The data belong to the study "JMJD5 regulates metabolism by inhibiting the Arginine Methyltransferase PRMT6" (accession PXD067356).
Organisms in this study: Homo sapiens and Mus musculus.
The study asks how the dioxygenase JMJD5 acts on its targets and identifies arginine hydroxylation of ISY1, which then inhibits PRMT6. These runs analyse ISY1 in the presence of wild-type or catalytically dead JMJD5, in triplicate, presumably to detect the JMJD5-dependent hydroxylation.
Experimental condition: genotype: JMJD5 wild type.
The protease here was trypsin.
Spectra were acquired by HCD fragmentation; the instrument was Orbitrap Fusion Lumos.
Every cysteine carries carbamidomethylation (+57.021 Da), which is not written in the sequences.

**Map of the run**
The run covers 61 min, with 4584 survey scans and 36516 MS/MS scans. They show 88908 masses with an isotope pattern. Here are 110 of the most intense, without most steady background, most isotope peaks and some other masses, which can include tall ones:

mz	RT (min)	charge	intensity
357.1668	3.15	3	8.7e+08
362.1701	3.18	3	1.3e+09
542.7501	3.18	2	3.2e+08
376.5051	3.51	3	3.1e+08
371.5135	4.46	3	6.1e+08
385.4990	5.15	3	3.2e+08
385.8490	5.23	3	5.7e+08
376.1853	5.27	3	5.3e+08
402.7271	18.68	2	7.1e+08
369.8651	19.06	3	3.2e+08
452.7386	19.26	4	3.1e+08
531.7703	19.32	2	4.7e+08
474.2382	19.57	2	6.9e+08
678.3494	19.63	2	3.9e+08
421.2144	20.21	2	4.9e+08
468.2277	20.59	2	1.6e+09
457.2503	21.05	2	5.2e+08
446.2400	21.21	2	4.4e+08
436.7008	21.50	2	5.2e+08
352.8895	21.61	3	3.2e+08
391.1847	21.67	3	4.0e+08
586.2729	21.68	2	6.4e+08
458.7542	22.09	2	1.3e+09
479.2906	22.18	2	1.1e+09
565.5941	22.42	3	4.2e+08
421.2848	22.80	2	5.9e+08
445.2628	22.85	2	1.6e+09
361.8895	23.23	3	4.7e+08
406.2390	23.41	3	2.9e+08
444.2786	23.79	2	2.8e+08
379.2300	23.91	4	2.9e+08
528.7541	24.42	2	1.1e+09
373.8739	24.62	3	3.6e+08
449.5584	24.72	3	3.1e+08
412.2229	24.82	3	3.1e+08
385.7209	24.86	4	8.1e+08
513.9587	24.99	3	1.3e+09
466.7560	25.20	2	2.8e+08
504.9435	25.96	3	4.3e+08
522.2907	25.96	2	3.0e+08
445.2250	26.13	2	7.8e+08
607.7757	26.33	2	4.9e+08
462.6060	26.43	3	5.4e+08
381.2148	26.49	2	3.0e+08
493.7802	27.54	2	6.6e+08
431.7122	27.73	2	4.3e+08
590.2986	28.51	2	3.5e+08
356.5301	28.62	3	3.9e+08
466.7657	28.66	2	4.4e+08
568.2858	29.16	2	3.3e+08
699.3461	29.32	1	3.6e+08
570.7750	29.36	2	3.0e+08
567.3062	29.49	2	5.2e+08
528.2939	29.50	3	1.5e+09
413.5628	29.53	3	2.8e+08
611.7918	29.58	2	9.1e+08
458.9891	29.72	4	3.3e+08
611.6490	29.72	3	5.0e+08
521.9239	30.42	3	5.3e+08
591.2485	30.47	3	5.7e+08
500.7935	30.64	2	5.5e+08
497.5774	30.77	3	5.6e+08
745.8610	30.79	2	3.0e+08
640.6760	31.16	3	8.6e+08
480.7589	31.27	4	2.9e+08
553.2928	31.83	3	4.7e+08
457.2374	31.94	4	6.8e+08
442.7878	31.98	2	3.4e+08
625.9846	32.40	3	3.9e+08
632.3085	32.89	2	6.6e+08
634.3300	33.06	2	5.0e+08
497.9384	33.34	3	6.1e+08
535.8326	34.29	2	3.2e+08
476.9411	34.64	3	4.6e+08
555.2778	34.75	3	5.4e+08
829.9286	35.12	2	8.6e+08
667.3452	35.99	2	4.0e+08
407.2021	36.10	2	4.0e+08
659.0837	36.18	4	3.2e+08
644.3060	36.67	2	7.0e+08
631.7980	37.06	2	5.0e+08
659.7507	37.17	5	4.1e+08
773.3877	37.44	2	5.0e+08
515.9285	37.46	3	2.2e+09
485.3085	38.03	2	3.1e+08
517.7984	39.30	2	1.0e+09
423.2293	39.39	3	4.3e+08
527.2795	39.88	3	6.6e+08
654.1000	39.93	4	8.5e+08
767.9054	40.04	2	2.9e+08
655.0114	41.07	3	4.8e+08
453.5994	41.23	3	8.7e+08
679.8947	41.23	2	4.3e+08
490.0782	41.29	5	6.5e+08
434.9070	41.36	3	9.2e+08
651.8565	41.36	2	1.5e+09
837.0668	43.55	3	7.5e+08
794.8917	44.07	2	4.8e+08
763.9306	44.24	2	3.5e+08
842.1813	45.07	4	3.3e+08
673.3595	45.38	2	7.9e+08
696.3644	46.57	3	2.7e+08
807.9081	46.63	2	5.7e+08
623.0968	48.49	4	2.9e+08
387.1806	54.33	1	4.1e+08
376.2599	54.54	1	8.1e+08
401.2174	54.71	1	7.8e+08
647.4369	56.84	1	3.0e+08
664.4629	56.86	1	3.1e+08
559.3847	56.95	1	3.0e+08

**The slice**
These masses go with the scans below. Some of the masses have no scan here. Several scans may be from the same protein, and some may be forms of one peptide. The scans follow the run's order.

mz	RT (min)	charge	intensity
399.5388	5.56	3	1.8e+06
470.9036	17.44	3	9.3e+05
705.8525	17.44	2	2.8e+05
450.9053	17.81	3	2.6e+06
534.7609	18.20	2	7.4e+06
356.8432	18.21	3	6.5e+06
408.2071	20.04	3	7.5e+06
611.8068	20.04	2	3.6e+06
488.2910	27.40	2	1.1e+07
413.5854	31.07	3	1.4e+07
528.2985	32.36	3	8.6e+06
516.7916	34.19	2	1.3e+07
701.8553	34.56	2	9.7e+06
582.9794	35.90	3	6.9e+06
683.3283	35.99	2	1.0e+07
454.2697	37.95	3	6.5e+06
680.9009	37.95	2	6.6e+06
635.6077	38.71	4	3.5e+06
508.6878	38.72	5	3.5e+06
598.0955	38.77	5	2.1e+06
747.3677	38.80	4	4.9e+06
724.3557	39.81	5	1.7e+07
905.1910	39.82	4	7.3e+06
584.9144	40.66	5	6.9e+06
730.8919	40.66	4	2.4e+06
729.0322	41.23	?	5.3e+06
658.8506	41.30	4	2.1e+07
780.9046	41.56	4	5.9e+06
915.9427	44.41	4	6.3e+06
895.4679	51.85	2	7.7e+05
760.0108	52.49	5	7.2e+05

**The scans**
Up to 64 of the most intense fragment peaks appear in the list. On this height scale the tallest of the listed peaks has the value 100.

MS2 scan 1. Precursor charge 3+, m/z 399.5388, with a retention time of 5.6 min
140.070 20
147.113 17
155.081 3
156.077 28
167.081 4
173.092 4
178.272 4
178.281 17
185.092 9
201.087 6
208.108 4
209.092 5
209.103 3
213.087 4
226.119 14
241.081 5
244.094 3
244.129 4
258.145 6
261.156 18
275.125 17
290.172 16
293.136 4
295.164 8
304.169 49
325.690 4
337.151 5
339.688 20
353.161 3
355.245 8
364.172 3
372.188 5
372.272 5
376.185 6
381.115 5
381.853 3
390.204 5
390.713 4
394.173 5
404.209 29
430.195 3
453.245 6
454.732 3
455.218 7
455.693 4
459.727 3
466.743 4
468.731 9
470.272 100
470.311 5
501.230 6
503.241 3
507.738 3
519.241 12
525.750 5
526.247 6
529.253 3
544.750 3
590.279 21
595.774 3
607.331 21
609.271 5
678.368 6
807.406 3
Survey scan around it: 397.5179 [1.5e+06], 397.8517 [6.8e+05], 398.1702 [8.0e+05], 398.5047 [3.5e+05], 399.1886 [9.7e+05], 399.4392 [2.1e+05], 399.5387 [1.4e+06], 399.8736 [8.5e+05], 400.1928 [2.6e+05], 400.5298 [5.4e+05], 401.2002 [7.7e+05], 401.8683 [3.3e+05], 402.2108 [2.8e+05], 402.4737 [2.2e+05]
What each peak is:
147.113,y1+ +K
261.156,y2+ +N
519.241,y4+ +EE
590.279,y5+ +A
364.172,y6++ +H
355.245,b3+ +RVV
470.272,b4+ +D
607.331,b5+ +H
304.169,b5++
678.368,b6+ +A
339.688,b6++
807.406,b7+ +E
404.209,b7++
468.731,b8++ +E
525.750,b9++ +N
244.129,y2-NH3+
372.188,y3-H2O+
501.230,y4-H2O+
453.245,b4-NH3+
295.164,b5-H2O++
459.727,b8-H2O++
173.092,int AE-CO
201.087,int AE
209.103,int HA
244.094,int EN
526.247,b9++ iso1
Candidates, best first:
* RVVDHAEENK 99%
Protein: Rho GTPase-activating protein 29 (ARHGAP29, Q52LW3)

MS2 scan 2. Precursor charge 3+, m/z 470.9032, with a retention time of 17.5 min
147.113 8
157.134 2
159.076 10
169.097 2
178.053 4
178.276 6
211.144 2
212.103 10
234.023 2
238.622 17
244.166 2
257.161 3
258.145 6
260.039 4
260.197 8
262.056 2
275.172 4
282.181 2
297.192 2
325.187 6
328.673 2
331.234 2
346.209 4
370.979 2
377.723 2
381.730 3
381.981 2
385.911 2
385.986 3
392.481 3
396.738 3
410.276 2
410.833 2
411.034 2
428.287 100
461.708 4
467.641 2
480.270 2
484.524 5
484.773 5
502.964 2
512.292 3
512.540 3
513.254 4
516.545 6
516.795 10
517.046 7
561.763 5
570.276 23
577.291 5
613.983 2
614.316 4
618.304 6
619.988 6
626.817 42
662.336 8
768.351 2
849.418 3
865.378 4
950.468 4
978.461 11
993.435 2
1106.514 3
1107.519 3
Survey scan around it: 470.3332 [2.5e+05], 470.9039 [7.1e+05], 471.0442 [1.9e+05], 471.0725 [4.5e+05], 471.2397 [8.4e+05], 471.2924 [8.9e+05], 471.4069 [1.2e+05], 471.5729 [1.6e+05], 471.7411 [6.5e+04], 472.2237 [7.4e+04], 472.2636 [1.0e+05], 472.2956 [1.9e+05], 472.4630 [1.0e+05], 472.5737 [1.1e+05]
What each peak is:
147.113,y1+ +K
275.172,y2+ +Q
768.351,y6+
513.254,y8++ +TR
570.276,y9++ +N
626.817,y10++ +L
662.336,y11++ +A
159.076,b2+ +SA
257.161,y2-H2O+
258.145,y2-NH3+
561.763,y9-NH3++
618.304,y10-NH3++
244.166,a3+
Candidates, best first:
* SALNTRYSNEQK 99%
Protein: Ewing's tumor-associated antigen 1 (ETAA1, Q9NY74)

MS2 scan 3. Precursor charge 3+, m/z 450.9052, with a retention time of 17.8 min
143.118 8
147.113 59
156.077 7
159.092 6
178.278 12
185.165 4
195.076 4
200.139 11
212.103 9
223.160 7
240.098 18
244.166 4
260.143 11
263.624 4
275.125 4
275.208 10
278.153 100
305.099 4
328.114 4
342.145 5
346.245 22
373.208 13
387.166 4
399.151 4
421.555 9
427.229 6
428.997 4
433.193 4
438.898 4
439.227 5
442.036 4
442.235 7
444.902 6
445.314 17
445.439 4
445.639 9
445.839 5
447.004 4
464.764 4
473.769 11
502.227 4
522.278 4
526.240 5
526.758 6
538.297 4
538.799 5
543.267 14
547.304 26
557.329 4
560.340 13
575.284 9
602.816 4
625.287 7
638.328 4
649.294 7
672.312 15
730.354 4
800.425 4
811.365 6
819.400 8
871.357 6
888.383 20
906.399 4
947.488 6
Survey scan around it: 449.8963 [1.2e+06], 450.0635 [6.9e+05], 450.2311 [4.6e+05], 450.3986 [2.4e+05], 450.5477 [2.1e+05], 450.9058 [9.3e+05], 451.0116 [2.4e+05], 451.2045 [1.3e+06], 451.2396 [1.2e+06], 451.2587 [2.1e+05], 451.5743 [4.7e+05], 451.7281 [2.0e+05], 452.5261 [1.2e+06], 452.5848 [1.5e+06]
What each peak is:
147.113,y1+ +K
275.208,y2+ +K
346.245,y3+ +A
445.314,y4+ +V
223.160,y4++
560.340,y5+ +D
473.769,y8++ +RET
547.304,y9++ +F
906.399,b7+
464.764,y8-H2O++
538.297,y9-H2O++
602.816,y10-NH3++
240.098,b2-H2O+
387.166,b3-H2O+
543.267,b4-H2O+
672.312,b5-H2O+
888.383,b7-H2O+
444.902,precursor-H2O+++
200.139,int AK
502.227,int RETD
538.799,y9-H2O++ iso1
Candidates, best first:
* EQFRETDVAKK 99%
Protein: DNA-directed RNA polymerase III subunit RPC1 (POLR3A, O14802)

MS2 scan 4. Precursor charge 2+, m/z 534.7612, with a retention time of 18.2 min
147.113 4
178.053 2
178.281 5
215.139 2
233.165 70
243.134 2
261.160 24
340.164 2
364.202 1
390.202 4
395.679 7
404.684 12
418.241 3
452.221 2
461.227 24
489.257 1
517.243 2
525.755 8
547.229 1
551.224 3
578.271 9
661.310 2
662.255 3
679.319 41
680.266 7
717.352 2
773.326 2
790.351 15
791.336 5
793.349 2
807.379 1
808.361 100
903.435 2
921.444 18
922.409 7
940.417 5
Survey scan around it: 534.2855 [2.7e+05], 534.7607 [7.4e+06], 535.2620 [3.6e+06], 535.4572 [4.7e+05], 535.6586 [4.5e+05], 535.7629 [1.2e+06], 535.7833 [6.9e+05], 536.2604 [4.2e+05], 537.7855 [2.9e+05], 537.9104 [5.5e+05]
What each peak is:
147.113,y1+ +K
418.241,y3+ +RD
578.271,y4+ +C
679.319,y5+ +T
340.164,y5++
808.361,y6+ +E
404.684,y6++
921.444,y7+ +L
461.227,y7++
261.160,b2+ +FL
390.202,b3+ +E
807.379,b6+ +TCR
922.409,b7+ +D
661.310,y5-H2O+
791.336,y6-NH3+
903.435,y7-H2O+
452.221,y7-H2O++
790.351,b6-NH3+
395.679,b6-NH3++
233.165,a2+
525.755,precursor-H2O++
215.139,int LE-CO
243.134,int LE
547.229,int ETCR
Candidates, best first:
* FLETCRDK 99%
Protein: DNA-directed RNA polymerase III subunit RPC1 (POLR3A, O14802)

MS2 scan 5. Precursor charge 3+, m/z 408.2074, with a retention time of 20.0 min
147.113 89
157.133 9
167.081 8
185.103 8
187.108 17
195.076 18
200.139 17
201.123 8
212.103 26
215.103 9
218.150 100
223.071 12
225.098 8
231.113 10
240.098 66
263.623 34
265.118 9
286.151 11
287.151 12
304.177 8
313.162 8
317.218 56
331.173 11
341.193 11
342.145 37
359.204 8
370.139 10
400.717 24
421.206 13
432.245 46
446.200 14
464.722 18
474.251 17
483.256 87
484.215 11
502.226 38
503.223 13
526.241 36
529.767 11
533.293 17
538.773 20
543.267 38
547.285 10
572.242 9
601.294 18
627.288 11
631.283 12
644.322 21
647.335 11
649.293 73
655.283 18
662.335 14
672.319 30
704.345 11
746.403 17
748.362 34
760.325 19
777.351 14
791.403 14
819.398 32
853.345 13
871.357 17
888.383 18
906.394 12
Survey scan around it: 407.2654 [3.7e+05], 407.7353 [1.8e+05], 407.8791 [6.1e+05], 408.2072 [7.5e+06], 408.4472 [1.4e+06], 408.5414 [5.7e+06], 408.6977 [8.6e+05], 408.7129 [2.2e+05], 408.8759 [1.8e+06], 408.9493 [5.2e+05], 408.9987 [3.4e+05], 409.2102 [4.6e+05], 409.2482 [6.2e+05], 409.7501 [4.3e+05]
Relative to scan 3, the neutral mass is about 128.09 Da lighter. Shared peaks include that scan's b7+ and y1+. Shifted by that mass, divided by the ion's charge: that scan's y3+ to 218.150 (y2+ here), y4+ to 317.218 (y3+ here), y5+ to 432.245 (y4+ here), y9++ to 483.256 (y8++ here).
What each peak is:
147.113,y1+ +K
218.150,y2+ +A
317.218,y3+ +V
432.245,y4+ +D
533.293,y5+ +T
662.335,y6+ +E
483.256,y8++ +FR
547.285,y9++ +Q
906.394,b7+
200.139,y2-H2O+
201.123,y2-NH3+
644.322,y6-H2O+
400.717,y7-H2O++
474.251,y8-H2O++
538.773,y9-NH3++
240.098,b2-H2O+
543.267,b4-H2O+
888.383,b7-H2O+
187.108,int DV-CO
215.103,int DV
286.151,int RE
304.177,int FR
502.226,int RETD
Candidates, best first:
* EQFRETDVAK 99%
Protein: DNA-directed RNA polymerase III subunit RPC1 (POLR3A, O14802)

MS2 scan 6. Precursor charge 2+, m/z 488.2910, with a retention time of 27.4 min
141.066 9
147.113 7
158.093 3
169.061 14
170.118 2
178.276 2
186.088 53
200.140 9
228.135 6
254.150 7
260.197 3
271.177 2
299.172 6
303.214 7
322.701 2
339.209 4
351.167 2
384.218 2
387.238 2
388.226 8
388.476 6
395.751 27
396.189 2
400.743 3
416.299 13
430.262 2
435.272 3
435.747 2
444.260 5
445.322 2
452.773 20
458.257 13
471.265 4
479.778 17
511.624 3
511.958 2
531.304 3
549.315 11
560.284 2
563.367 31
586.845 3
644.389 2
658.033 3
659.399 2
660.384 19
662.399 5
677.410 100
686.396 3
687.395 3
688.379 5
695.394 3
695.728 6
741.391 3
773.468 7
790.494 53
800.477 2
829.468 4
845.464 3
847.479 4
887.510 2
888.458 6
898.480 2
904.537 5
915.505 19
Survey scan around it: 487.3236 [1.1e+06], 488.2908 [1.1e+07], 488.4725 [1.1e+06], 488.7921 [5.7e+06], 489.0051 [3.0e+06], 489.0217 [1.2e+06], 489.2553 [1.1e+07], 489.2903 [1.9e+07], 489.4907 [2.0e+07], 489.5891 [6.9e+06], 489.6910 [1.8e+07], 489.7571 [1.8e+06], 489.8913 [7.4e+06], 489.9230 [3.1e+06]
What each peak is:
147.113,y1+ +K
303.214,y2+ +R
416.299,y3+ +L
563.367,y4+ +F
677.410,y5+ +N
339.209,y5++
790.494,y6+ +I
395.751,y6++
904.537,y7+ +N
452.773,y7++
186.088,b2+ +AN
299.172,b3+ +I
560.284,b5+ +NF
829.468,b7+ +LR
660.384,y5-NH3+
773.468,y6-NH3+
387.238,y6-NH3++
887.510,y7-NH3+
444.260,y7-NH3++
169.061,b2-NH3+
396.189,b4-NH3+
158.093,a2+
271.177,a3+
479.778,precursor-NH3++
200.140,int NI-CO
228.135,int NI
531.304,int NFLR
Candidates, best first:
* ANINFLRK 99%
Protein: DNA-directed RNA polymerase III subunit RPC1 (POLR3A, O14802)

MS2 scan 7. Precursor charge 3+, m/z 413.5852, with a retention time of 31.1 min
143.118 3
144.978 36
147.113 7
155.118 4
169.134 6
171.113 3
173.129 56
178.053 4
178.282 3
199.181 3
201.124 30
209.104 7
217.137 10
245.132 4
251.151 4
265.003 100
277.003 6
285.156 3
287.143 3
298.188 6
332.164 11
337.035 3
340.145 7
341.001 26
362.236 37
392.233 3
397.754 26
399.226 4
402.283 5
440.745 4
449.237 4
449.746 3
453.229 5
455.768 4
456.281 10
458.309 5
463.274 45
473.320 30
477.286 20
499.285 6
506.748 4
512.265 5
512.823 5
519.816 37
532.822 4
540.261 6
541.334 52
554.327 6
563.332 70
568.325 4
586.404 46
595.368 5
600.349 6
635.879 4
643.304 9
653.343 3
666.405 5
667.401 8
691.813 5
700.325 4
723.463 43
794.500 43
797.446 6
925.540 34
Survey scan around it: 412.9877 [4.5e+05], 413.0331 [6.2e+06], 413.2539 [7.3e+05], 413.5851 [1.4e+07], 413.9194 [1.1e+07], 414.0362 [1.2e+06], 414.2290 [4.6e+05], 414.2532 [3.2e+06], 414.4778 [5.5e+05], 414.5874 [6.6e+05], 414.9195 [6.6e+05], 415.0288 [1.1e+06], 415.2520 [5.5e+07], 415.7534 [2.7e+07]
What each peak is:
147.113,y1+ +K
402.283,y3+ +RV
473.320,y4+ +A
586.404,y5+ +L
723.463,y6+ +H
362.236,y6++
794.500,y7+ +A
397.754,y7++
925.540,y8+ +M
463.274,y8++
519.816,y9++ +I
563.332,y10++ +S
201.124,b2+ +LS
653.343,b6+
554.327,y10-H2O++
173.129,a2+
209.104,int AH
217.137,int IM-CO
245.132,int IM
251.151,int HL
332.164,int SIM
340.145,int MAH
453.229,int IMAH
Candidates, best first:
* LSIMAHLARVK 99%
Protein: DNA-directed RNA polymerase III subunit RPC1 (POLR3A, O14802)

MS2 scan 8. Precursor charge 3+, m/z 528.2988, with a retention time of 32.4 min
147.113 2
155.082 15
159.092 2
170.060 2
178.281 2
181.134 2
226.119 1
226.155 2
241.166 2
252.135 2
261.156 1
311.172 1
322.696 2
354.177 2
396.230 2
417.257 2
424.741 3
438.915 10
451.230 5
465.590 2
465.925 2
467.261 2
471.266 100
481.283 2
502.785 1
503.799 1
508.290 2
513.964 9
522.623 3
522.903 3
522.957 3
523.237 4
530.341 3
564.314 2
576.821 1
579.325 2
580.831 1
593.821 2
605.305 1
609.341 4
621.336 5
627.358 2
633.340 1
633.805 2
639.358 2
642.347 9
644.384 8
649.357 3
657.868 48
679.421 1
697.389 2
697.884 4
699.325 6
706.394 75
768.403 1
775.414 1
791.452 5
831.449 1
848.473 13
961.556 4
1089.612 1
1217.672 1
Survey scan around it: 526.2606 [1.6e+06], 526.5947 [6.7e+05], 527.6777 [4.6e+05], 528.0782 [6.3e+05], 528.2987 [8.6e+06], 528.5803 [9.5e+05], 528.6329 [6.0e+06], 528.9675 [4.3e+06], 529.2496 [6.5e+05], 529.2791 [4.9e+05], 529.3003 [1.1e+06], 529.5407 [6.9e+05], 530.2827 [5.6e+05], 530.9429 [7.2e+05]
What each peak is:
147.113,y1+ +K
261.156,y3+ +GG
417.257,y4+ +R
530.341,y5+ +I
644.384,y6+ +N
322.696,y6++
791.452,y7+ +F
396.230,y7++
848.473,y8+ +G
424.741,y8++
961.556,y9+ +L
481.283,y9++
1089.612,y10+ +Q
580.831,y11++ +A
1217.672,y12+ +G
609.341,y12++
657.868,y13++ +P
438.915,y13+++
706.394,y14++ +P
471.266,y14+++
627.358,y6-NH3+
831.449,y8-NH3+
649.357,y13-NH3++
697.884,y14-NH3++
252.135,b2-NH3+
605.305,b6-NH3+
775.414,b8-NH3+
241.166,a2+
522.623,precursor-NH3+++
155.082,int PG
226.119,int PGA
354.177,int PGAQ
451.230,int PPGAQ
467.261,int PGAQL
564.314,int PPGAQL
522.957,precursor-NH3+++ iso1
Candidates, best first:
* [Carbamyl]-KPPGAQLGFNIRGGK 90%
Protein: PDZ domain-containing protein 11 (PDZD11, Q5EBL8)

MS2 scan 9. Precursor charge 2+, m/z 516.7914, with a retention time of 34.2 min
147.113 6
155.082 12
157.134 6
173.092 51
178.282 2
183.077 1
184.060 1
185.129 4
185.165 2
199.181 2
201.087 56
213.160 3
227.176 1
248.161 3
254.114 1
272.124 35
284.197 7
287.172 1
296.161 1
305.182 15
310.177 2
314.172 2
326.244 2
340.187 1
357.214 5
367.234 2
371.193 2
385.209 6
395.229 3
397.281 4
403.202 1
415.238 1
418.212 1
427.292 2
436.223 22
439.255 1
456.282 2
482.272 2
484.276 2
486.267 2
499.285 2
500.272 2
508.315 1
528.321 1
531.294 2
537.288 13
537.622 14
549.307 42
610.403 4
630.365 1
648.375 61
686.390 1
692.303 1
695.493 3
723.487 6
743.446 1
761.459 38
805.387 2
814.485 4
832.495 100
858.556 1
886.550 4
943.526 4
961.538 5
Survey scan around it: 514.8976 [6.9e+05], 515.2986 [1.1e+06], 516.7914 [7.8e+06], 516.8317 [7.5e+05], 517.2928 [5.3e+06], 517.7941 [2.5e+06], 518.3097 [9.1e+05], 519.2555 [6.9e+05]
What each peak is:
147.113,y1+ +K
248.161,y2+ +T
305.182,y3+ +G
436.223,y4+ +M
549.307,y5+ +L
648.375,y6+ +V
761.459,y7+ +L
832.495,y8+ +A
961.538,y9+ +E
201.087,b2+ +AE
272.124,b3+ +A
385.209,b4+ +L
484.276,b5+ +V
287.172,y3-H2O+
418.212,y4-H2O+
531.294,y5-H2O+
630.365,y6-H2O+
743.446,y7-H2O+
814.485,y8-H2O+
943.526,y9-H2O+
183.077,b2-H2O+
254.114,b3-H2O+
173.092,a2+
357.214,a4+
456.282,a5+
157.134,int AL-CO
185.129,int AL
185.165,int LV-CO
213.160,int LV
284.197,int ALV
296.161,int EAL-H2O
314.172,int EAL
326.244,int LVL
397.281,int ALVL
403.202,int LMGT
Candidates, best first:
* AEALVLMGTK 99%
Protein: DNA-directed RNA polymerase III subunit RPC1 (POLR3A, O14802)

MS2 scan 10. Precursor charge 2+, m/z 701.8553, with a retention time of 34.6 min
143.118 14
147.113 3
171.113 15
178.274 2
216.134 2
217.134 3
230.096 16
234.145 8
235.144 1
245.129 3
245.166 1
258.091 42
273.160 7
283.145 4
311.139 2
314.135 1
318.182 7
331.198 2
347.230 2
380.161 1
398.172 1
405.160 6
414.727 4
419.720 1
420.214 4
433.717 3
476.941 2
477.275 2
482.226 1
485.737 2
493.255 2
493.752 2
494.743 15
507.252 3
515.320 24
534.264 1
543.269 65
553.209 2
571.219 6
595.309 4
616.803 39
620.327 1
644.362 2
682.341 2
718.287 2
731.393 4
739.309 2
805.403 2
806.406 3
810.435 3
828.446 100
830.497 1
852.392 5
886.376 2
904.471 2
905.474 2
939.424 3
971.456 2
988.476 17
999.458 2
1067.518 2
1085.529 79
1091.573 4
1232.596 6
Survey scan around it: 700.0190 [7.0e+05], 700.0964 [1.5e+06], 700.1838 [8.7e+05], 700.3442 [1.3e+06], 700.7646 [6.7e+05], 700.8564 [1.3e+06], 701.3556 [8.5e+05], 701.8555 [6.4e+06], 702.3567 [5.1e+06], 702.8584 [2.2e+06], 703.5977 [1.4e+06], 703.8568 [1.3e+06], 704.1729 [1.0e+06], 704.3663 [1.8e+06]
What each peak is:
147.113,y1+ +K
234.145,y2+ +S
347.230,y3+ +L
515.320,y5+ +PA
644.362,y6+ +E
731.393,y7+ +S
828.446,y8+ +P
414.727,y8++
988.476,y9+ +C
494.743,y9++
1085.529,y10+ +P
543.269,y10++
1232.596,y11+ +F
616.803,y11++
171.113,b2+ +AV
318.182,b3+ +F
216.134,y2-H2O+
810.435,y8-H2O+
971.456,y9-NH3+
485.737,y9-H2O++
1067.518,y10-H2O+
534.264,y10-H2O++
143.118,a2+
217.134,int FP-CO
230.096,int PC-CO
245.129,int FP
258.091,int PC
314.135,int PSE
405.160,int FPC
482.226,int PSEPA
571.219,int PCPSE
595.309,int PSEPAL
Candidates, best first:
* AVFPCPSEPALSK 99%
Protein: DNA-directed RNA polymerase III subunit RPC1 (POLR3A, O14802)

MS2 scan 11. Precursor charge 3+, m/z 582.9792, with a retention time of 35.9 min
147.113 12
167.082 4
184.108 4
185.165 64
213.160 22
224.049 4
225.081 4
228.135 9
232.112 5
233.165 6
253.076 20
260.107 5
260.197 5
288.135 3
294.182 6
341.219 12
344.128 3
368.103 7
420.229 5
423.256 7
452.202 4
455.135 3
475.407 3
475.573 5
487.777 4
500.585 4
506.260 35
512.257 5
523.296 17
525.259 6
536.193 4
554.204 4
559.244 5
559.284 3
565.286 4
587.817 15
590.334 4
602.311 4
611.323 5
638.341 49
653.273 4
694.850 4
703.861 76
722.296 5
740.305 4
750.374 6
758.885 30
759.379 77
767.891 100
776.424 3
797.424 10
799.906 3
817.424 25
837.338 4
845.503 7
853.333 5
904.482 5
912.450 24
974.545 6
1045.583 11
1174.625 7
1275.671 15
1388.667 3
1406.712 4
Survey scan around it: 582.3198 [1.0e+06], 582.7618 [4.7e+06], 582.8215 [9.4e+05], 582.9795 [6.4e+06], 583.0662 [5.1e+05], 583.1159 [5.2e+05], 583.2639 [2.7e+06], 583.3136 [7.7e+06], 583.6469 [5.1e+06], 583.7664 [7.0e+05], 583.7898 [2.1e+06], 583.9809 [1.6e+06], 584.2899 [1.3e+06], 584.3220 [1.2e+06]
What each peak is:
147.113,y1+ +K
260.197,y2+ +I
420.229,y3+ +C
590.334,y5+ +GL
845.503,y7+ +VR
423.256,y7++
974.545,y8+ +E
487.777,y8++
1045.583,y9+ +A
523.296,y9++
1174.625,y10+ +E
587.817,y10++
1275.671,y11+ +T
638.341,y11++
1406.712,y12+ +M
703.861,y12++
767.891,y13++ +Q
817.424,y14++ +V
213.160,b2+ +IV
341.219,b3+ +Q
694.850,y12-H2O++
758.885,y13-H2O++
759.379,y13-NH3++
185.165,a2+
228.135,int VQ
232.112,int QM-CO
260.107,int QM
Candidates, best first:
* IVQMTEAEVRGLCIK 99%
Protein: Serine/threonine-protein phosphatase PP1-beta catalytic subunit (PPP1CB, P62140)

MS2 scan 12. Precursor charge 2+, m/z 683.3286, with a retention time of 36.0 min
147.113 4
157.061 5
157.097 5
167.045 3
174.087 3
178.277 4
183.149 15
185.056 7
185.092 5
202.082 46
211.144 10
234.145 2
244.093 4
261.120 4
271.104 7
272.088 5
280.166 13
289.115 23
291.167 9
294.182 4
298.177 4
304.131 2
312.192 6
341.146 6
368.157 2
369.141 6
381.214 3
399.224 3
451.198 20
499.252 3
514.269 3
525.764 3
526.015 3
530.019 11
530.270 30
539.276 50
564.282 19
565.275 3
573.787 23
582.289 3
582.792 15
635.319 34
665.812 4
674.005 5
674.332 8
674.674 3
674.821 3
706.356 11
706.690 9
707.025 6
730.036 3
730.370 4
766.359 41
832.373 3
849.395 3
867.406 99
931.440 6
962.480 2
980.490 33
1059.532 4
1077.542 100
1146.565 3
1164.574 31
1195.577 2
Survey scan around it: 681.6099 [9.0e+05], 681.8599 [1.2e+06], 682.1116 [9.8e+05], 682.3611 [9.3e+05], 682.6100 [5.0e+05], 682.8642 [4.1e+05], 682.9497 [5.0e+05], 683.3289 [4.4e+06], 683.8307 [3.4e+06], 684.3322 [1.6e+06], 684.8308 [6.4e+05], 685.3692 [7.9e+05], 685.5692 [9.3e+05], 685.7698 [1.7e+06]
What each peak is:
147.113,y1+ +K
234.145,y2+ +S
291.167,y3+ +G
451.198,y4+ +C
564.282,y5+ +L
635.319,y6+ +A
766.359,y7+ +M
867.406,y8+ +T
980.490,y9+ +L
1077.542,y10+ +P
539.276,y10++
1164.574,y11+ +S
582.792,y11++
202.082,b2+ +SN
289.115,b3+ +S
499.252,b5+ +PL
849.395,y8-H2O+
962.480,y9-H2O+
1059.532,y10-H2O+
530.270,y10-H2O++
1146.565,y11-H2O+
573.787,y11-H2O++
185.056,b2-NH3+
271.104,b3-H2O+
272.088,b3-NH3+
368.157,b4-H2O+
369.141,b4-NH3+
582.289,b6-H2O+
174.087,a2+
261.120,a3+
674.821,precursor-NH3++
157.097,int SP-CO
183.149,int PL-CO
185.092,int SP
211.144,int PL
280.166,int SPL-H2O
294.182,int PLT-H2O
298.177,int SPL
304.131,int TMA
312.192,int PLT
399.224,int SPLT
514.269,int PLTMA
Candidates, best first:
* SNSPLTMALCGSK 99%
Protein: DNA-directed RNA polymerase III subunit RPC1 (POLR3A, O14802)

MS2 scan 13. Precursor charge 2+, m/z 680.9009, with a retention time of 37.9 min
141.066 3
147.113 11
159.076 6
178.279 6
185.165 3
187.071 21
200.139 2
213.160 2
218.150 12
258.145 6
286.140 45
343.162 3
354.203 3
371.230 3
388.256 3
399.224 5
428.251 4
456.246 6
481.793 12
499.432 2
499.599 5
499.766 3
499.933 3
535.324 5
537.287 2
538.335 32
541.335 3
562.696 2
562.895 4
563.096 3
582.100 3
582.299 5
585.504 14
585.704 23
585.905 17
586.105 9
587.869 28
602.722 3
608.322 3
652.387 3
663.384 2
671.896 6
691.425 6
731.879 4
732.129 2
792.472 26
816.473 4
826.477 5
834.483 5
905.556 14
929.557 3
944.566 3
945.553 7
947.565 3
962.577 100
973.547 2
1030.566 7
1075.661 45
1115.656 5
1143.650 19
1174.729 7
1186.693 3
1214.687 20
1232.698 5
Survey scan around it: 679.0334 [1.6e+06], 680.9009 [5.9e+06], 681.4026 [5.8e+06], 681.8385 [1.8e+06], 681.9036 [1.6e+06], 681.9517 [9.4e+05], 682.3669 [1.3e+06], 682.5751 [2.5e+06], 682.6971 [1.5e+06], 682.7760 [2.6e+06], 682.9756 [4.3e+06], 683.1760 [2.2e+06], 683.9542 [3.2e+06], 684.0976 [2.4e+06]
What each peak is:
147.113,y1+ +K
218.150,y2+ +A
388.256,y4+ +GL
535.324,y5+ +F
691.425,y6+ +R
792.472,y7+ +T
905.556,y8+ +I
962.577,y9+ +G
481.793,y9++
1075.661,y10+ +L
538.335,y10++
1174.729,y11+ +V
587.869,y11++
652.387,y12++ +E
187.071,b2+ +GE
286.140,b3+ +V
399.224,b4+ +L
456.246,b5+ +G
826.477,b8+ +ITR
973.547,b9+ +F
1030.566,b10+ +G
1143.650,b11+ +L
1214.687,b12+ +A
200.139,y2-H2O+
371.230,y4-NH3+
944.566,y9-H2O+
945.553,y9-NH3+
159.076,a2+
258.145,a3+
428.251,a5+
1115.656,a11+
1186.693,a12+
671.896,precursor-H2O++
185.165,int VL-CO
213.160,int VL
Candidates, best first:
* GEVLGITRFGLAK 99%
Protein: DNA-directed RNA polymerase III subunit RPC1 (POLR3A, O14802)

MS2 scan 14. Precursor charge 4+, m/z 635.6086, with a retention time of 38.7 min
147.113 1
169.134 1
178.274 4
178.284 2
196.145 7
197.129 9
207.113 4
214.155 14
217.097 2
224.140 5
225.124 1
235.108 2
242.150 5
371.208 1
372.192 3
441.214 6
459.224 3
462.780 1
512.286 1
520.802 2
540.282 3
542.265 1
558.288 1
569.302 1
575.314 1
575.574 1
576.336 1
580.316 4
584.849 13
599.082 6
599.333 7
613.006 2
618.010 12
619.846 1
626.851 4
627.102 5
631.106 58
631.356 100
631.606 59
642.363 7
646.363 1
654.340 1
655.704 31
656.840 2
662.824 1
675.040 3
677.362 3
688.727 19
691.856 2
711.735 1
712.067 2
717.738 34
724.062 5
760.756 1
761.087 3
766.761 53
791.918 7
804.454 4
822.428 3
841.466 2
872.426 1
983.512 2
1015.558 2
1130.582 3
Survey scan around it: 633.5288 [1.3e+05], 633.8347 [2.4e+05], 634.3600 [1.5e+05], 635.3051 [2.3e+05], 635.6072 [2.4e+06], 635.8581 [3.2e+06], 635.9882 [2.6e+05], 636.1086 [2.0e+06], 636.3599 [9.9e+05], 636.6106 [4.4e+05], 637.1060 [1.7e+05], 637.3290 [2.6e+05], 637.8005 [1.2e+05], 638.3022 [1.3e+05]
What each peak is:
147.113,y1+ +K
584.849,y10++
642.363,y11++ +D
580.316,y15+++
618.010,y16+++ +L
655.704,y17+++ +I
688.727,y18+++ +V
717.738,y19+++ +S
766.761,y20+++ +F
804.454,y21+++ +I
242.150,b2+ +QI
575.314,b5+ +FSV
791.918,b14++
576.336,y10-NH3++
224.140,b2-H2O+
225.124,b2-NH3+
371.208,b3-H2O+
372.192,b3-NH3+
459.224,b4-NH3+
558.288,b5-NH3+
619.846,b11-H2O++
677.362,b12-H2O++
214.155,a2+
631.106,precursor-H2O++++
631.356,precursor-NH3++++
169.134,int PV-CO
197.129,int PV
207.113,int FS-CO
217.097,int FS-H2O
235.108,int FS
631.606,precursor-NH3++++ iso1
Candidates, best first:
* QIFSVILRPSDDNPVRANLRTK 99%
Protein: DNA-directed RNA polymerase III subunit RPC1 (POLR3A, O14802)

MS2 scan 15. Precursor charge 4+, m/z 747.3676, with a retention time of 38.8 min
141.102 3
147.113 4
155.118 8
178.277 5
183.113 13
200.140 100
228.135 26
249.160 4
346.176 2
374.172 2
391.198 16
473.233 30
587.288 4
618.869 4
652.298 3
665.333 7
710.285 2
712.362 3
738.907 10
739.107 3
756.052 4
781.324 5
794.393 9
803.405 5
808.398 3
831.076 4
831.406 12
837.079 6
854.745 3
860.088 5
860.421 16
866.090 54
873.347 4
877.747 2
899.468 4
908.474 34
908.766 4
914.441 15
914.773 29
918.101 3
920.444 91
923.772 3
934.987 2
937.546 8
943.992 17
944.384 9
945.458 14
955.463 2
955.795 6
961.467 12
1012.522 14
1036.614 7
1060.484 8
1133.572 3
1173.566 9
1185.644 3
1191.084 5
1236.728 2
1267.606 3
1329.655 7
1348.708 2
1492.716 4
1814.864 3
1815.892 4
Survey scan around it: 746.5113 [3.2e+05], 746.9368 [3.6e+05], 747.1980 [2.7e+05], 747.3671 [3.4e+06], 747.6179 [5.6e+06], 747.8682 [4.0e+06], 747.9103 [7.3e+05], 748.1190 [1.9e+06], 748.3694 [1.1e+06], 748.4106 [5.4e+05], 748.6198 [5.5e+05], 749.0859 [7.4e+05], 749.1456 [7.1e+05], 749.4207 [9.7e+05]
What each peak is:
147.113,y1+ +K
652.298,y6+
808.398,y7+ +R
945.458,y8+ +H
473.233,y8++
1060.484,y9+ +D
1173.566,y10+ +L
587.288,y10++
1329.655,y12+ +GV
665.333,y12++
1492.716,y13+ +Y
803.405,y14++ +L
908.474,y16++ +PL
943.992,y17++ +A
1012.522,y18++ +H
1133.572,y20++ +NQ
756.052,y20+++
1191.084,y21++ +D
794.393,y21+++
837.079,y22+++ +Q
866.090,y23+++ +S
920.444,y24+++ +Y
228.135,b2+ +NL
391.198,b3+ +Y
899.468,y16-H2O++
934.987,y17-H2O++
374.172,b3-NH3+
200.140,a2+
Candidates, best first:
* NLYSQDNQHAPLLYGVLDHRMGTSEK 99%
Protein: DNA-directed RNA polymerase III subunit RPC1 (POLR3A, O14802)

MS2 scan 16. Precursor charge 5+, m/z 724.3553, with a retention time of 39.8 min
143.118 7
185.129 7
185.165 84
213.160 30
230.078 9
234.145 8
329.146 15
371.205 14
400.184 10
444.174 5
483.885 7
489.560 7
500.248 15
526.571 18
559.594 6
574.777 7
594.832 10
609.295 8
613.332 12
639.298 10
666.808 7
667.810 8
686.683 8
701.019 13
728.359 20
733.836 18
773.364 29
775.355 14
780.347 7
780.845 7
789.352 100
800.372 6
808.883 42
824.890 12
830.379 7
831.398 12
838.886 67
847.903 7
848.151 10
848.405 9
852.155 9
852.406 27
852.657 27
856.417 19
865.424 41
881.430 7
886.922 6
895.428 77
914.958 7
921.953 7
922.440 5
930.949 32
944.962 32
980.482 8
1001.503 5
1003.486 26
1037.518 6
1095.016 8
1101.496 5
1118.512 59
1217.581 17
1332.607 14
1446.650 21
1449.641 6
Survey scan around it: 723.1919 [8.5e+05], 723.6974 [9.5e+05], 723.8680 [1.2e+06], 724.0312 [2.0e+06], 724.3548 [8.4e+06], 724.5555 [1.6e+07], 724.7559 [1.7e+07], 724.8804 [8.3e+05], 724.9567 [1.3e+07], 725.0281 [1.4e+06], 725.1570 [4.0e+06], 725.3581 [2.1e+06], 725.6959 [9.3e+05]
What each peak is:
234.145,y2+ +SK
371.205,y3+ +H
500.248,y4+ +E
613.332,y5+ +I
728.359,y6+ +D
856.417,y7+ +Q
1003.486,y8+ +F
1118.512,y9+ +D
1217.581,y10+ +V
609.295,y10++
1332.607,y11+ +D
666.808,y11++
1446.650,y12+ +N
773.364,y13++ +V
808.883,y14++ +A
865.424,y15++ +L
914.958,y16++ +V
213.160,b2+ +VI
831.398,b16++
895.428,b17++ +Q
944.962,b18++ +V
1001.503,b19++ +L
1101.496,y9-NH3+
800.372,y14-NH3++
886.922,b17-NH3++
185.165,a2+
185.129,int LA
230.078,int ND
329.146,int VND
400.184,int GDQV
444.174,int NDVD
Candidates, best first:
* VIPDSDAHRAGLQEGDQVLAVNDVDFQDIEHSK 99%
Protein: PDZ domain-containing protein 11 (PDZD11, Q5EBL8)

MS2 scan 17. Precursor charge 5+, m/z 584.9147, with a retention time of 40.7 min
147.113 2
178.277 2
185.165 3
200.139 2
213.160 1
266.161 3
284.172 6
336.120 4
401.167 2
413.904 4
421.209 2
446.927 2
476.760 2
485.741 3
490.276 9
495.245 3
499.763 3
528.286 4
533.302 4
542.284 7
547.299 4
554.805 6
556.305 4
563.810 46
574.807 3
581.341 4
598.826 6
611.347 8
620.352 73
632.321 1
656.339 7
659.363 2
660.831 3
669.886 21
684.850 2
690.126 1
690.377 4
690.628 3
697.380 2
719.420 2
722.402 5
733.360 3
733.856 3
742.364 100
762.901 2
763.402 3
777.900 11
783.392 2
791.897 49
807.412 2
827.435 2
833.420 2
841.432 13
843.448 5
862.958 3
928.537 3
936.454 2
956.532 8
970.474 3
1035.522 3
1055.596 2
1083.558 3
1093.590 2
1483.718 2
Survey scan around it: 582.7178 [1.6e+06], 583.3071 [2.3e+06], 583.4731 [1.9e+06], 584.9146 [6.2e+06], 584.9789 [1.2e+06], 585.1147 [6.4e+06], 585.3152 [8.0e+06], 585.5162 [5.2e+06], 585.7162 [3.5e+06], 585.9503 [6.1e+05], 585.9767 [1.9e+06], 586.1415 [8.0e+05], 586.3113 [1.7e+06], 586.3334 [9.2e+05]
What each peak is:
147.113,y1+ +K
284.172,y2+ +H
581.341,y5+ +PSL
490.276,y8++ +NRQ
563.810,y9++ +F
620.352,y10++ +L
413.904,y10+++
669.886,y11++ +V
446.927,y11+++
719.420,y12++ +V
862.958,y15++ +DGD
336.120,b3+ +YGD
833.420,b7+
970.474,b8+ +H
485.741,b8++
1083.558,b9+ +L
542.284,b9++
598.826,b10++ +I
656.339,b11++ +D
684.850,b12++ +G
1483.718,b13+ +D
742.364,b13++
495.245,b13+++
791.897,b14++ +V
841.432,b15++ +V
266.161,y2-H2O+
554.805,y9-H2O++
611.347,y10-H2O++
733.360,b13-H2O++
733.856,b13-NH3++
783.392,b14-NH3++
185.165,int IV-CO
213.160,int IV
401.167,int IDGD
Candidates, best first:
* YGDIVERHLIDGDVVLFNRQPSLHK 99%
Protein: DNA-directed RNA polymerase III subunit RPC1 (POLR3A, O14802)

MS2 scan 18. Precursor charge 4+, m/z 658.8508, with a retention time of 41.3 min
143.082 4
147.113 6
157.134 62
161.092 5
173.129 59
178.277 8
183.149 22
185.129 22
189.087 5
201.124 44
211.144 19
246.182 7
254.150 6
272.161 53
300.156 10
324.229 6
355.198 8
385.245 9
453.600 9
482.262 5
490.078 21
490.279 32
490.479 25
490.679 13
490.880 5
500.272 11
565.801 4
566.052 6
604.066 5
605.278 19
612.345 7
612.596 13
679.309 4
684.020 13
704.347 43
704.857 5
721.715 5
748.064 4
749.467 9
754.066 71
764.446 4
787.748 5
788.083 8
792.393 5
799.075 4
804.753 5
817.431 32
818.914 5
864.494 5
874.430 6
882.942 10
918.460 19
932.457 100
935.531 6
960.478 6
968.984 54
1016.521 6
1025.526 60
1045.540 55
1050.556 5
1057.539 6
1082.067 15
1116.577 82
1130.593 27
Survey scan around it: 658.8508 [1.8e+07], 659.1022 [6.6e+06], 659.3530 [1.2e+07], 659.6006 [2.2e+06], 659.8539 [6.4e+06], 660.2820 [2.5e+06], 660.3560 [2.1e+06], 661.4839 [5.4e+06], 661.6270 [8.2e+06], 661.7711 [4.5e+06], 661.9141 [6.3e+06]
What each peak is:
147.113,y1+ +K
246.182,y2+ +V
749.467,y6+
864.494,y7+ +D
935.531,y8+ +A
1050.556,y9+ +D
704.857,y12++ +KDD
818.914,y14++ +LD
882.942,y15++ +Q
918.460,y16++ +A
968.984,y17++ +T
1025.526,y18++ +I
684.020,y18+++
1082.067,y19++ +I
721.715,y19+++
1130.593,y20++ +P
754.066,y20+++
787.748,y21+++ +T
185.129,b2+ +AI
272.161,b3+ +S
874.430,y15-NH3++
960.478,y17-NH3++
1016.521,y18-H2O++
254.150,b3-H2O+
355.198,b4-H2O+
157.134,a2+
161.092,int ST-CO
183.149,int PI-CO
189.087,int ST
211.144,int PI
324.229,int PII
788.083,y21+++ iso1
Candidates, best first:
* AISTPIITAQLDKDDDADYARLVK 99%
Protein: DNA-directed RNA polymerase III subunit RPC1 (POLR3A, O14802)
Probably co-isolated: SLALDIVDEDVK (2+, m/z 658.85): b2+ 201.124, b4+ 385.245, b5+ 500.272, y5+ 605.278, y6+ 704.347, y7+ 817.431, y8+ 932.457, y9+ 1045.540, y10+ 1116.577

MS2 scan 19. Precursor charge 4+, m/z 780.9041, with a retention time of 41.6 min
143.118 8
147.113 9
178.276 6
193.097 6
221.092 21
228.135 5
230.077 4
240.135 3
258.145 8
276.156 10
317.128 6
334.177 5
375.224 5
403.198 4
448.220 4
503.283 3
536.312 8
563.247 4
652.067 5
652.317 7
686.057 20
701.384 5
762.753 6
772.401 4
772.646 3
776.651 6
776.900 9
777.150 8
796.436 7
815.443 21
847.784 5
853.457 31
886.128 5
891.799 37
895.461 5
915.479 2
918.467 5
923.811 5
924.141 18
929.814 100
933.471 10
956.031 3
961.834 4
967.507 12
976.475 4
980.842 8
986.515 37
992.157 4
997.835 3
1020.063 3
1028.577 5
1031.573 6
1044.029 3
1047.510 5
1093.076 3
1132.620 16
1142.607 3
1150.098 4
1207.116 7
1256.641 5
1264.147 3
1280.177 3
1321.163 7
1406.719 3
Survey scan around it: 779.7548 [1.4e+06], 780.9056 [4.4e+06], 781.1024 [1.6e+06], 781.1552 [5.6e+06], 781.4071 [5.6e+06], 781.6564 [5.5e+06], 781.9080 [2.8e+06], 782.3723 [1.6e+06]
What each peak is:
147.113,y1+ +K
276.156,y2+ +E
375.224,y3+ +V
503.283,y4+ +Q
701.384,y6+ +PT
536.312,y9++ +RIT
1028.577,y17++
686.057,y17+++
762.753,y19+++ +TE
796.436,y20+++ +T
815.443,y21+++ +G
853.457,y22+++ +N
891.799,y23+++ +D
929.814,y24+++ +N
967.507,y25+++ +I
986.515,y26+++ +G
221.092,b2+ +YG
334.177,b3+ +I
448.220,b4+ +N
563.247,b5+ +D
258.145,y2-H2O+
1020.063,y17-NH3++
193.097,a2+
776.651,precursor-NH3++++
228.135,int IN
230.077,int ND
776.900,precursor-NH3++++ iso1
777.150,precursor-NH3++++ iso2
Candidates, best first:
* YGINDNGTTEPRVLYQLDRITPTQVEK 99%
Protein: DNA-directed RNA polymerase III subunit RPC1 (POLR3A, O14802)

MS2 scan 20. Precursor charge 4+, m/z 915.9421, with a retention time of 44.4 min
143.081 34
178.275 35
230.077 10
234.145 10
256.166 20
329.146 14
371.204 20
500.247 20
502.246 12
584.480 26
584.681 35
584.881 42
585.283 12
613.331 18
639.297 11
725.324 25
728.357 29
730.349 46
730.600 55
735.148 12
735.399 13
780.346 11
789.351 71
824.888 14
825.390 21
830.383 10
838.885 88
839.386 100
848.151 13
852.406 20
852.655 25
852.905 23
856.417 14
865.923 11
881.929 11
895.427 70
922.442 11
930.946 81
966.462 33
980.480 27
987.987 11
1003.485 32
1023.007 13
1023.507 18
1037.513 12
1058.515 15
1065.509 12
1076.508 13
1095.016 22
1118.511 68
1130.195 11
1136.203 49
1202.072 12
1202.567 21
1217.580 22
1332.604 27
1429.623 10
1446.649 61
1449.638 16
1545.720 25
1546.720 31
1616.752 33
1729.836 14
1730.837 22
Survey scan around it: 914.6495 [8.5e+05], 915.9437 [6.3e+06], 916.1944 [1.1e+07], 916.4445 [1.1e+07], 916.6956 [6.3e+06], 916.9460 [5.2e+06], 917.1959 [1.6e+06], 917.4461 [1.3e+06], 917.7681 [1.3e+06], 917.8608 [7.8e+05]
Relative to scan 16, this peptide measures about 43.00 Da heavier. The peaks in common include that scan's y5+, y6+, y7+, y8+, y9+, y10+, y11+ and y12+. Shifted by that mass, divided by the ion's charge: that scan's b2+ to 256.166, b16++ to 852.905, b18++ to 966.462, b19++ to 1023.007.
What each peak is:
234.145,y2+ +SK
371.204,y3+ +H
500.247,y4+ +E
613.331,y5+ +I
728.357,y6+ +D
856.417,y7+ +Q
1003.485,y8+ +F
502.246,y8++
1118.511,y9+ +D
1217.580,y10+ +V
1332.604,y11+ +D
1446.649,y12+ +N
1545.720,y13+ +V
1616.752,y14+ +A
1729.836,y15+ +L
143.081,b1+ +[Carbamyl]-V
256.166,b2+ +I
852.905,b16++
966.462,b18++ +QV
1023.007,b19++ +L
1058.515,b20++ +A
839.386,y7-NH3+
1429.623,y12-NH3+
329.146,int VND
1023.507,b19++ iso1
1546.720,y13+ iso1
1730.837,y15+ iso1
Candidates, best first:
* [Carbamyl]-VIPDSDAHRAGLQEGDQVLAVNDVDFQDIEHSK 85%
* other 15%
Protein: PDZ domain-containing protein 11 (PDZD11, Q5EBL8)

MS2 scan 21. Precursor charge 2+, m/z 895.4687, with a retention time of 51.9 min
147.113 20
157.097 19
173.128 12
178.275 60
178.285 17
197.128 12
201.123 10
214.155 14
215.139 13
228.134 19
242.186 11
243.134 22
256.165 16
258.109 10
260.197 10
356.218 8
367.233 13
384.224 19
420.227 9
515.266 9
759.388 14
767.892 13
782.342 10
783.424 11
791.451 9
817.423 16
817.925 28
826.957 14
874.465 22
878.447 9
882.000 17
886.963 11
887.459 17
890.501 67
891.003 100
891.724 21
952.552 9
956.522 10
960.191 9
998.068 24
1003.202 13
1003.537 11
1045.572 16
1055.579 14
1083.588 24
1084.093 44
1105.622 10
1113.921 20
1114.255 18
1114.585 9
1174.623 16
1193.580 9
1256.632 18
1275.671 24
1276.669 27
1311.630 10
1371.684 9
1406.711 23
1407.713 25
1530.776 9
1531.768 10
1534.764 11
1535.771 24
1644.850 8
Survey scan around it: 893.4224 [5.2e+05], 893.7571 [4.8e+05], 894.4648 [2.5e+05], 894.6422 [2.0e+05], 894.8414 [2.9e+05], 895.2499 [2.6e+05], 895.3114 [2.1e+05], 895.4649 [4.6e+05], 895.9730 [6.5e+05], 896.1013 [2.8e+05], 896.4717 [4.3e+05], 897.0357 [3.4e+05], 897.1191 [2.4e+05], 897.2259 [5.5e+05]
Relative to scan 11, the neutral mass is about 43.01 Da heavier. The peaks in common include scan 11's y2+, y3+, y9+, y10+, y11+, y12+, y13++ and y14++. Shifted by that mass: that scan's b2+ to 256.165, b3+ to 384.224.
What each peak is:
147.113,y1+ +K
260.197,y2+ +I
420.227,y3+ +C
1045.572,y9+
1174.623,y10+ +E
1275.671,y11+ +T
1406.711,y12+ +M
1534.764,y13+ +Q
767.892,y13++
817.423,y14++ +V
157.097,b1+ +[Carbamyl]-I
256.165,b2+ +V
384.224,b3+ +Q
515.266,b4+ +M
242.186,y2-H2O+
817.925,y14++ iso1
1276.669,y11+ iso1
1407.713,y12+ iso1
Candidates, best first:
* [Carbamyl]-IVQMTEAEVRGLCIK 90%
Protein: Serine/threonine-protein phosphatase PP1-beta catalytic subunit (PPP1CB, P62140)

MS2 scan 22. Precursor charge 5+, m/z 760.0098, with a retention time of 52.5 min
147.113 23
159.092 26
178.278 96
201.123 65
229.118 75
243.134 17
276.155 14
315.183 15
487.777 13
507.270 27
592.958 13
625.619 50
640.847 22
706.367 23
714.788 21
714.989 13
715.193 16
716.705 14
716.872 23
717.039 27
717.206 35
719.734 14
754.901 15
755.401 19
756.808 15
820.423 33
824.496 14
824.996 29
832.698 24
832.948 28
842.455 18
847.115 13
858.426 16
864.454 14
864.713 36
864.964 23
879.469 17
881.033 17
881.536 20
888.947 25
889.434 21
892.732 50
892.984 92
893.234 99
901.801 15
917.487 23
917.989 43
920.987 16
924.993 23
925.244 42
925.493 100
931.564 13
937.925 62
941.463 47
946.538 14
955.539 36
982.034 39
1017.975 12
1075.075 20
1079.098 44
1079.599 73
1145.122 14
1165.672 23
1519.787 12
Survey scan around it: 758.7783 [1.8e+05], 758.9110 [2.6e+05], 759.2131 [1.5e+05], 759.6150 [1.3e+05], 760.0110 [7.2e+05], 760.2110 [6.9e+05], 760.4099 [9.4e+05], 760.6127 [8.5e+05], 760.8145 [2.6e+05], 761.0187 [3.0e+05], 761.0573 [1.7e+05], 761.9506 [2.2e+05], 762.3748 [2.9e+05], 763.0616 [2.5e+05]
What each peak is:
147.113,y1+ +K
276.155,y2+ +E
487.777,y8++
1519.787,y13+
507.270,y13+++
917.487,y15++ +WK
1079.098,y18++ +PLI
719.734,y18+++
847.115,y21+++ +HNM
229.118,b2+ +VE
754.901,b13++
820.423,b14++ +M
925.493,b16++ +PL
982.034,b17++ +I
1075.075,b18++ +W
201.123,a2+
159.092,immonium W
755.401,b13++ iso1
917.989,y15++ iso1
1079.599,y18++ iso1
Candidates, best first:
* VELQQGLRAVYHNMPLIWKPGYLDRALQVMEK 90%
Protein: Small ribosomal subunit protein mS27 (MRPS27, Q92552)

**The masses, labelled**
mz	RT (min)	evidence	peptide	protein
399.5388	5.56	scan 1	RVVDHAEENK	ARHGAP29
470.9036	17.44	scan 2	SALNTRYSNEQK	ETAA1
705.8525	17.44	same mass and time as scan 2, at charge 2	SALNTRYSNEQK	ETAA1
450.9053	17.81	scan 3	EQFRETDVAKK	POLR3A
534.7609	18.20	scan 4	FLETCRDK	POLR3A
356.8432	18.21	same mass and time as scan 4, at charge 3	FLETCRDK	POLR3A
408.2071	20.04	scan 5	EQFRETDVAK	POLR3A
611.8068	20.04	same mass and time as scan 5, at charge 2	EQFRETDVAK	POLR3A
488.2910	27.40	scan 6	ANINFLRK	POLR3A
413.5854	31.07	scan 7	LSIMAHLARVK	POLR3A
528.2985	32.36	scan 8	[Carbamyl]-KPPGAQLGFNIRGGK	PDZD11
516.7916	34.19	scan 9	AEALVLMGTK	POLR3A
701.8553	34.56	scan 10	AVFPCPSEPALSK	POLR3A
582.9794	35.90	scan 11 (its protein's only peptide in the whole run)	IVQMTEAEVRGLCIK	PPP1CB (rests on one peptide)
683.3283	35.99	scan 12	SNSPLTMALCGSK	POLR3A
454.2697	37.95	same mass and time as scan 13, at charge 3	GEVLGITRFGLAK	POLR3A
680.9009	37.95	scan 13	GEVLGITRFGLAK	POLR3A
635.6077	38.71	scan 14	QIFSVILRPSDDNPVRANLRTK	POLR3A
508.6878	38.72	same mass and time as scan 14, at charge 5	QIFSVILRPSDDNPVRANLRTK	POLR3A
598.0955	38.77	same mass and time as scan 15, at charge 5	NLYSQDNQHAPLLYGVLDHRMGTSEK	POLR3A
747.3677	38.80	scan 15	NLYSQDNQHAPLLYGVLDHRMGTSEK	POLR3A
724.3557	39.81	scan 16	VIPDSDAHRAGLQEGDQVLAVNDVDFQDIEHSK	PDZD11
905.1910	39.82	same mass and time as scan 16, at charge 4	VIPDSDAHRAGLQEGDQVLAVNDVDFQDIEHSK	PDZD11
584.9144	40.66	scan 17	YGDIVERHLIDGDVVLFNRQPSLHK	POLR3A
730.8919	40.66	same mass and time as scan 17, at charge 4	YGDIVERHLIDGDVVLFNRQPSLHK	POLR3A
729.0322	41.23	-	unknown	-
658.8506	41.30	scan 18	AISTPIITAQLDKDDDADYARLVK	POLR3A
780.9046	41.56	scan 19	YGINDNGTTEPRVLYQLDRITPTQVEK	POLR3A
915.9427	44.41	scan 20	[Carbamyl]-VIPDSDAHRAGLQEGDQVLAVNDVDFQDIEHSK	PDZD11
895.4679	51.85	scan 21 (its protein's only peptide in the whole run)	[Carbamyl]-IVQMTEAEVRGLCIK	PPP1CB (rests on one peptide)
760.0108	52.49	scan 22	VELQQGLRAVYHNMPLIWKPGYLDRALQVMEK	MRPS27

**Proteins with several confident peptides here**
- Scans 3, 4, 5, 6, 7, 9, 10, 12, 13, 14, 15, 17, 18 and 19: 14 peptides of DNA-directed RNA polymerase III subunit RPC1 (POLR3A, O14802). These scans cover residues 4-14, 40-65, 399-406, 446-481, 517-526, 599-620, 774-786, 930-942, 987-1021, 1079-1102 and 1298-1310 of its 1390 residues.
- Scans 8, 16 and 20: 2 peptides of PDZ domain-containing protein 11 (PDZD11, Q5EBL8). These scans cover residues 52-66 and 77-109 of its 140 residues.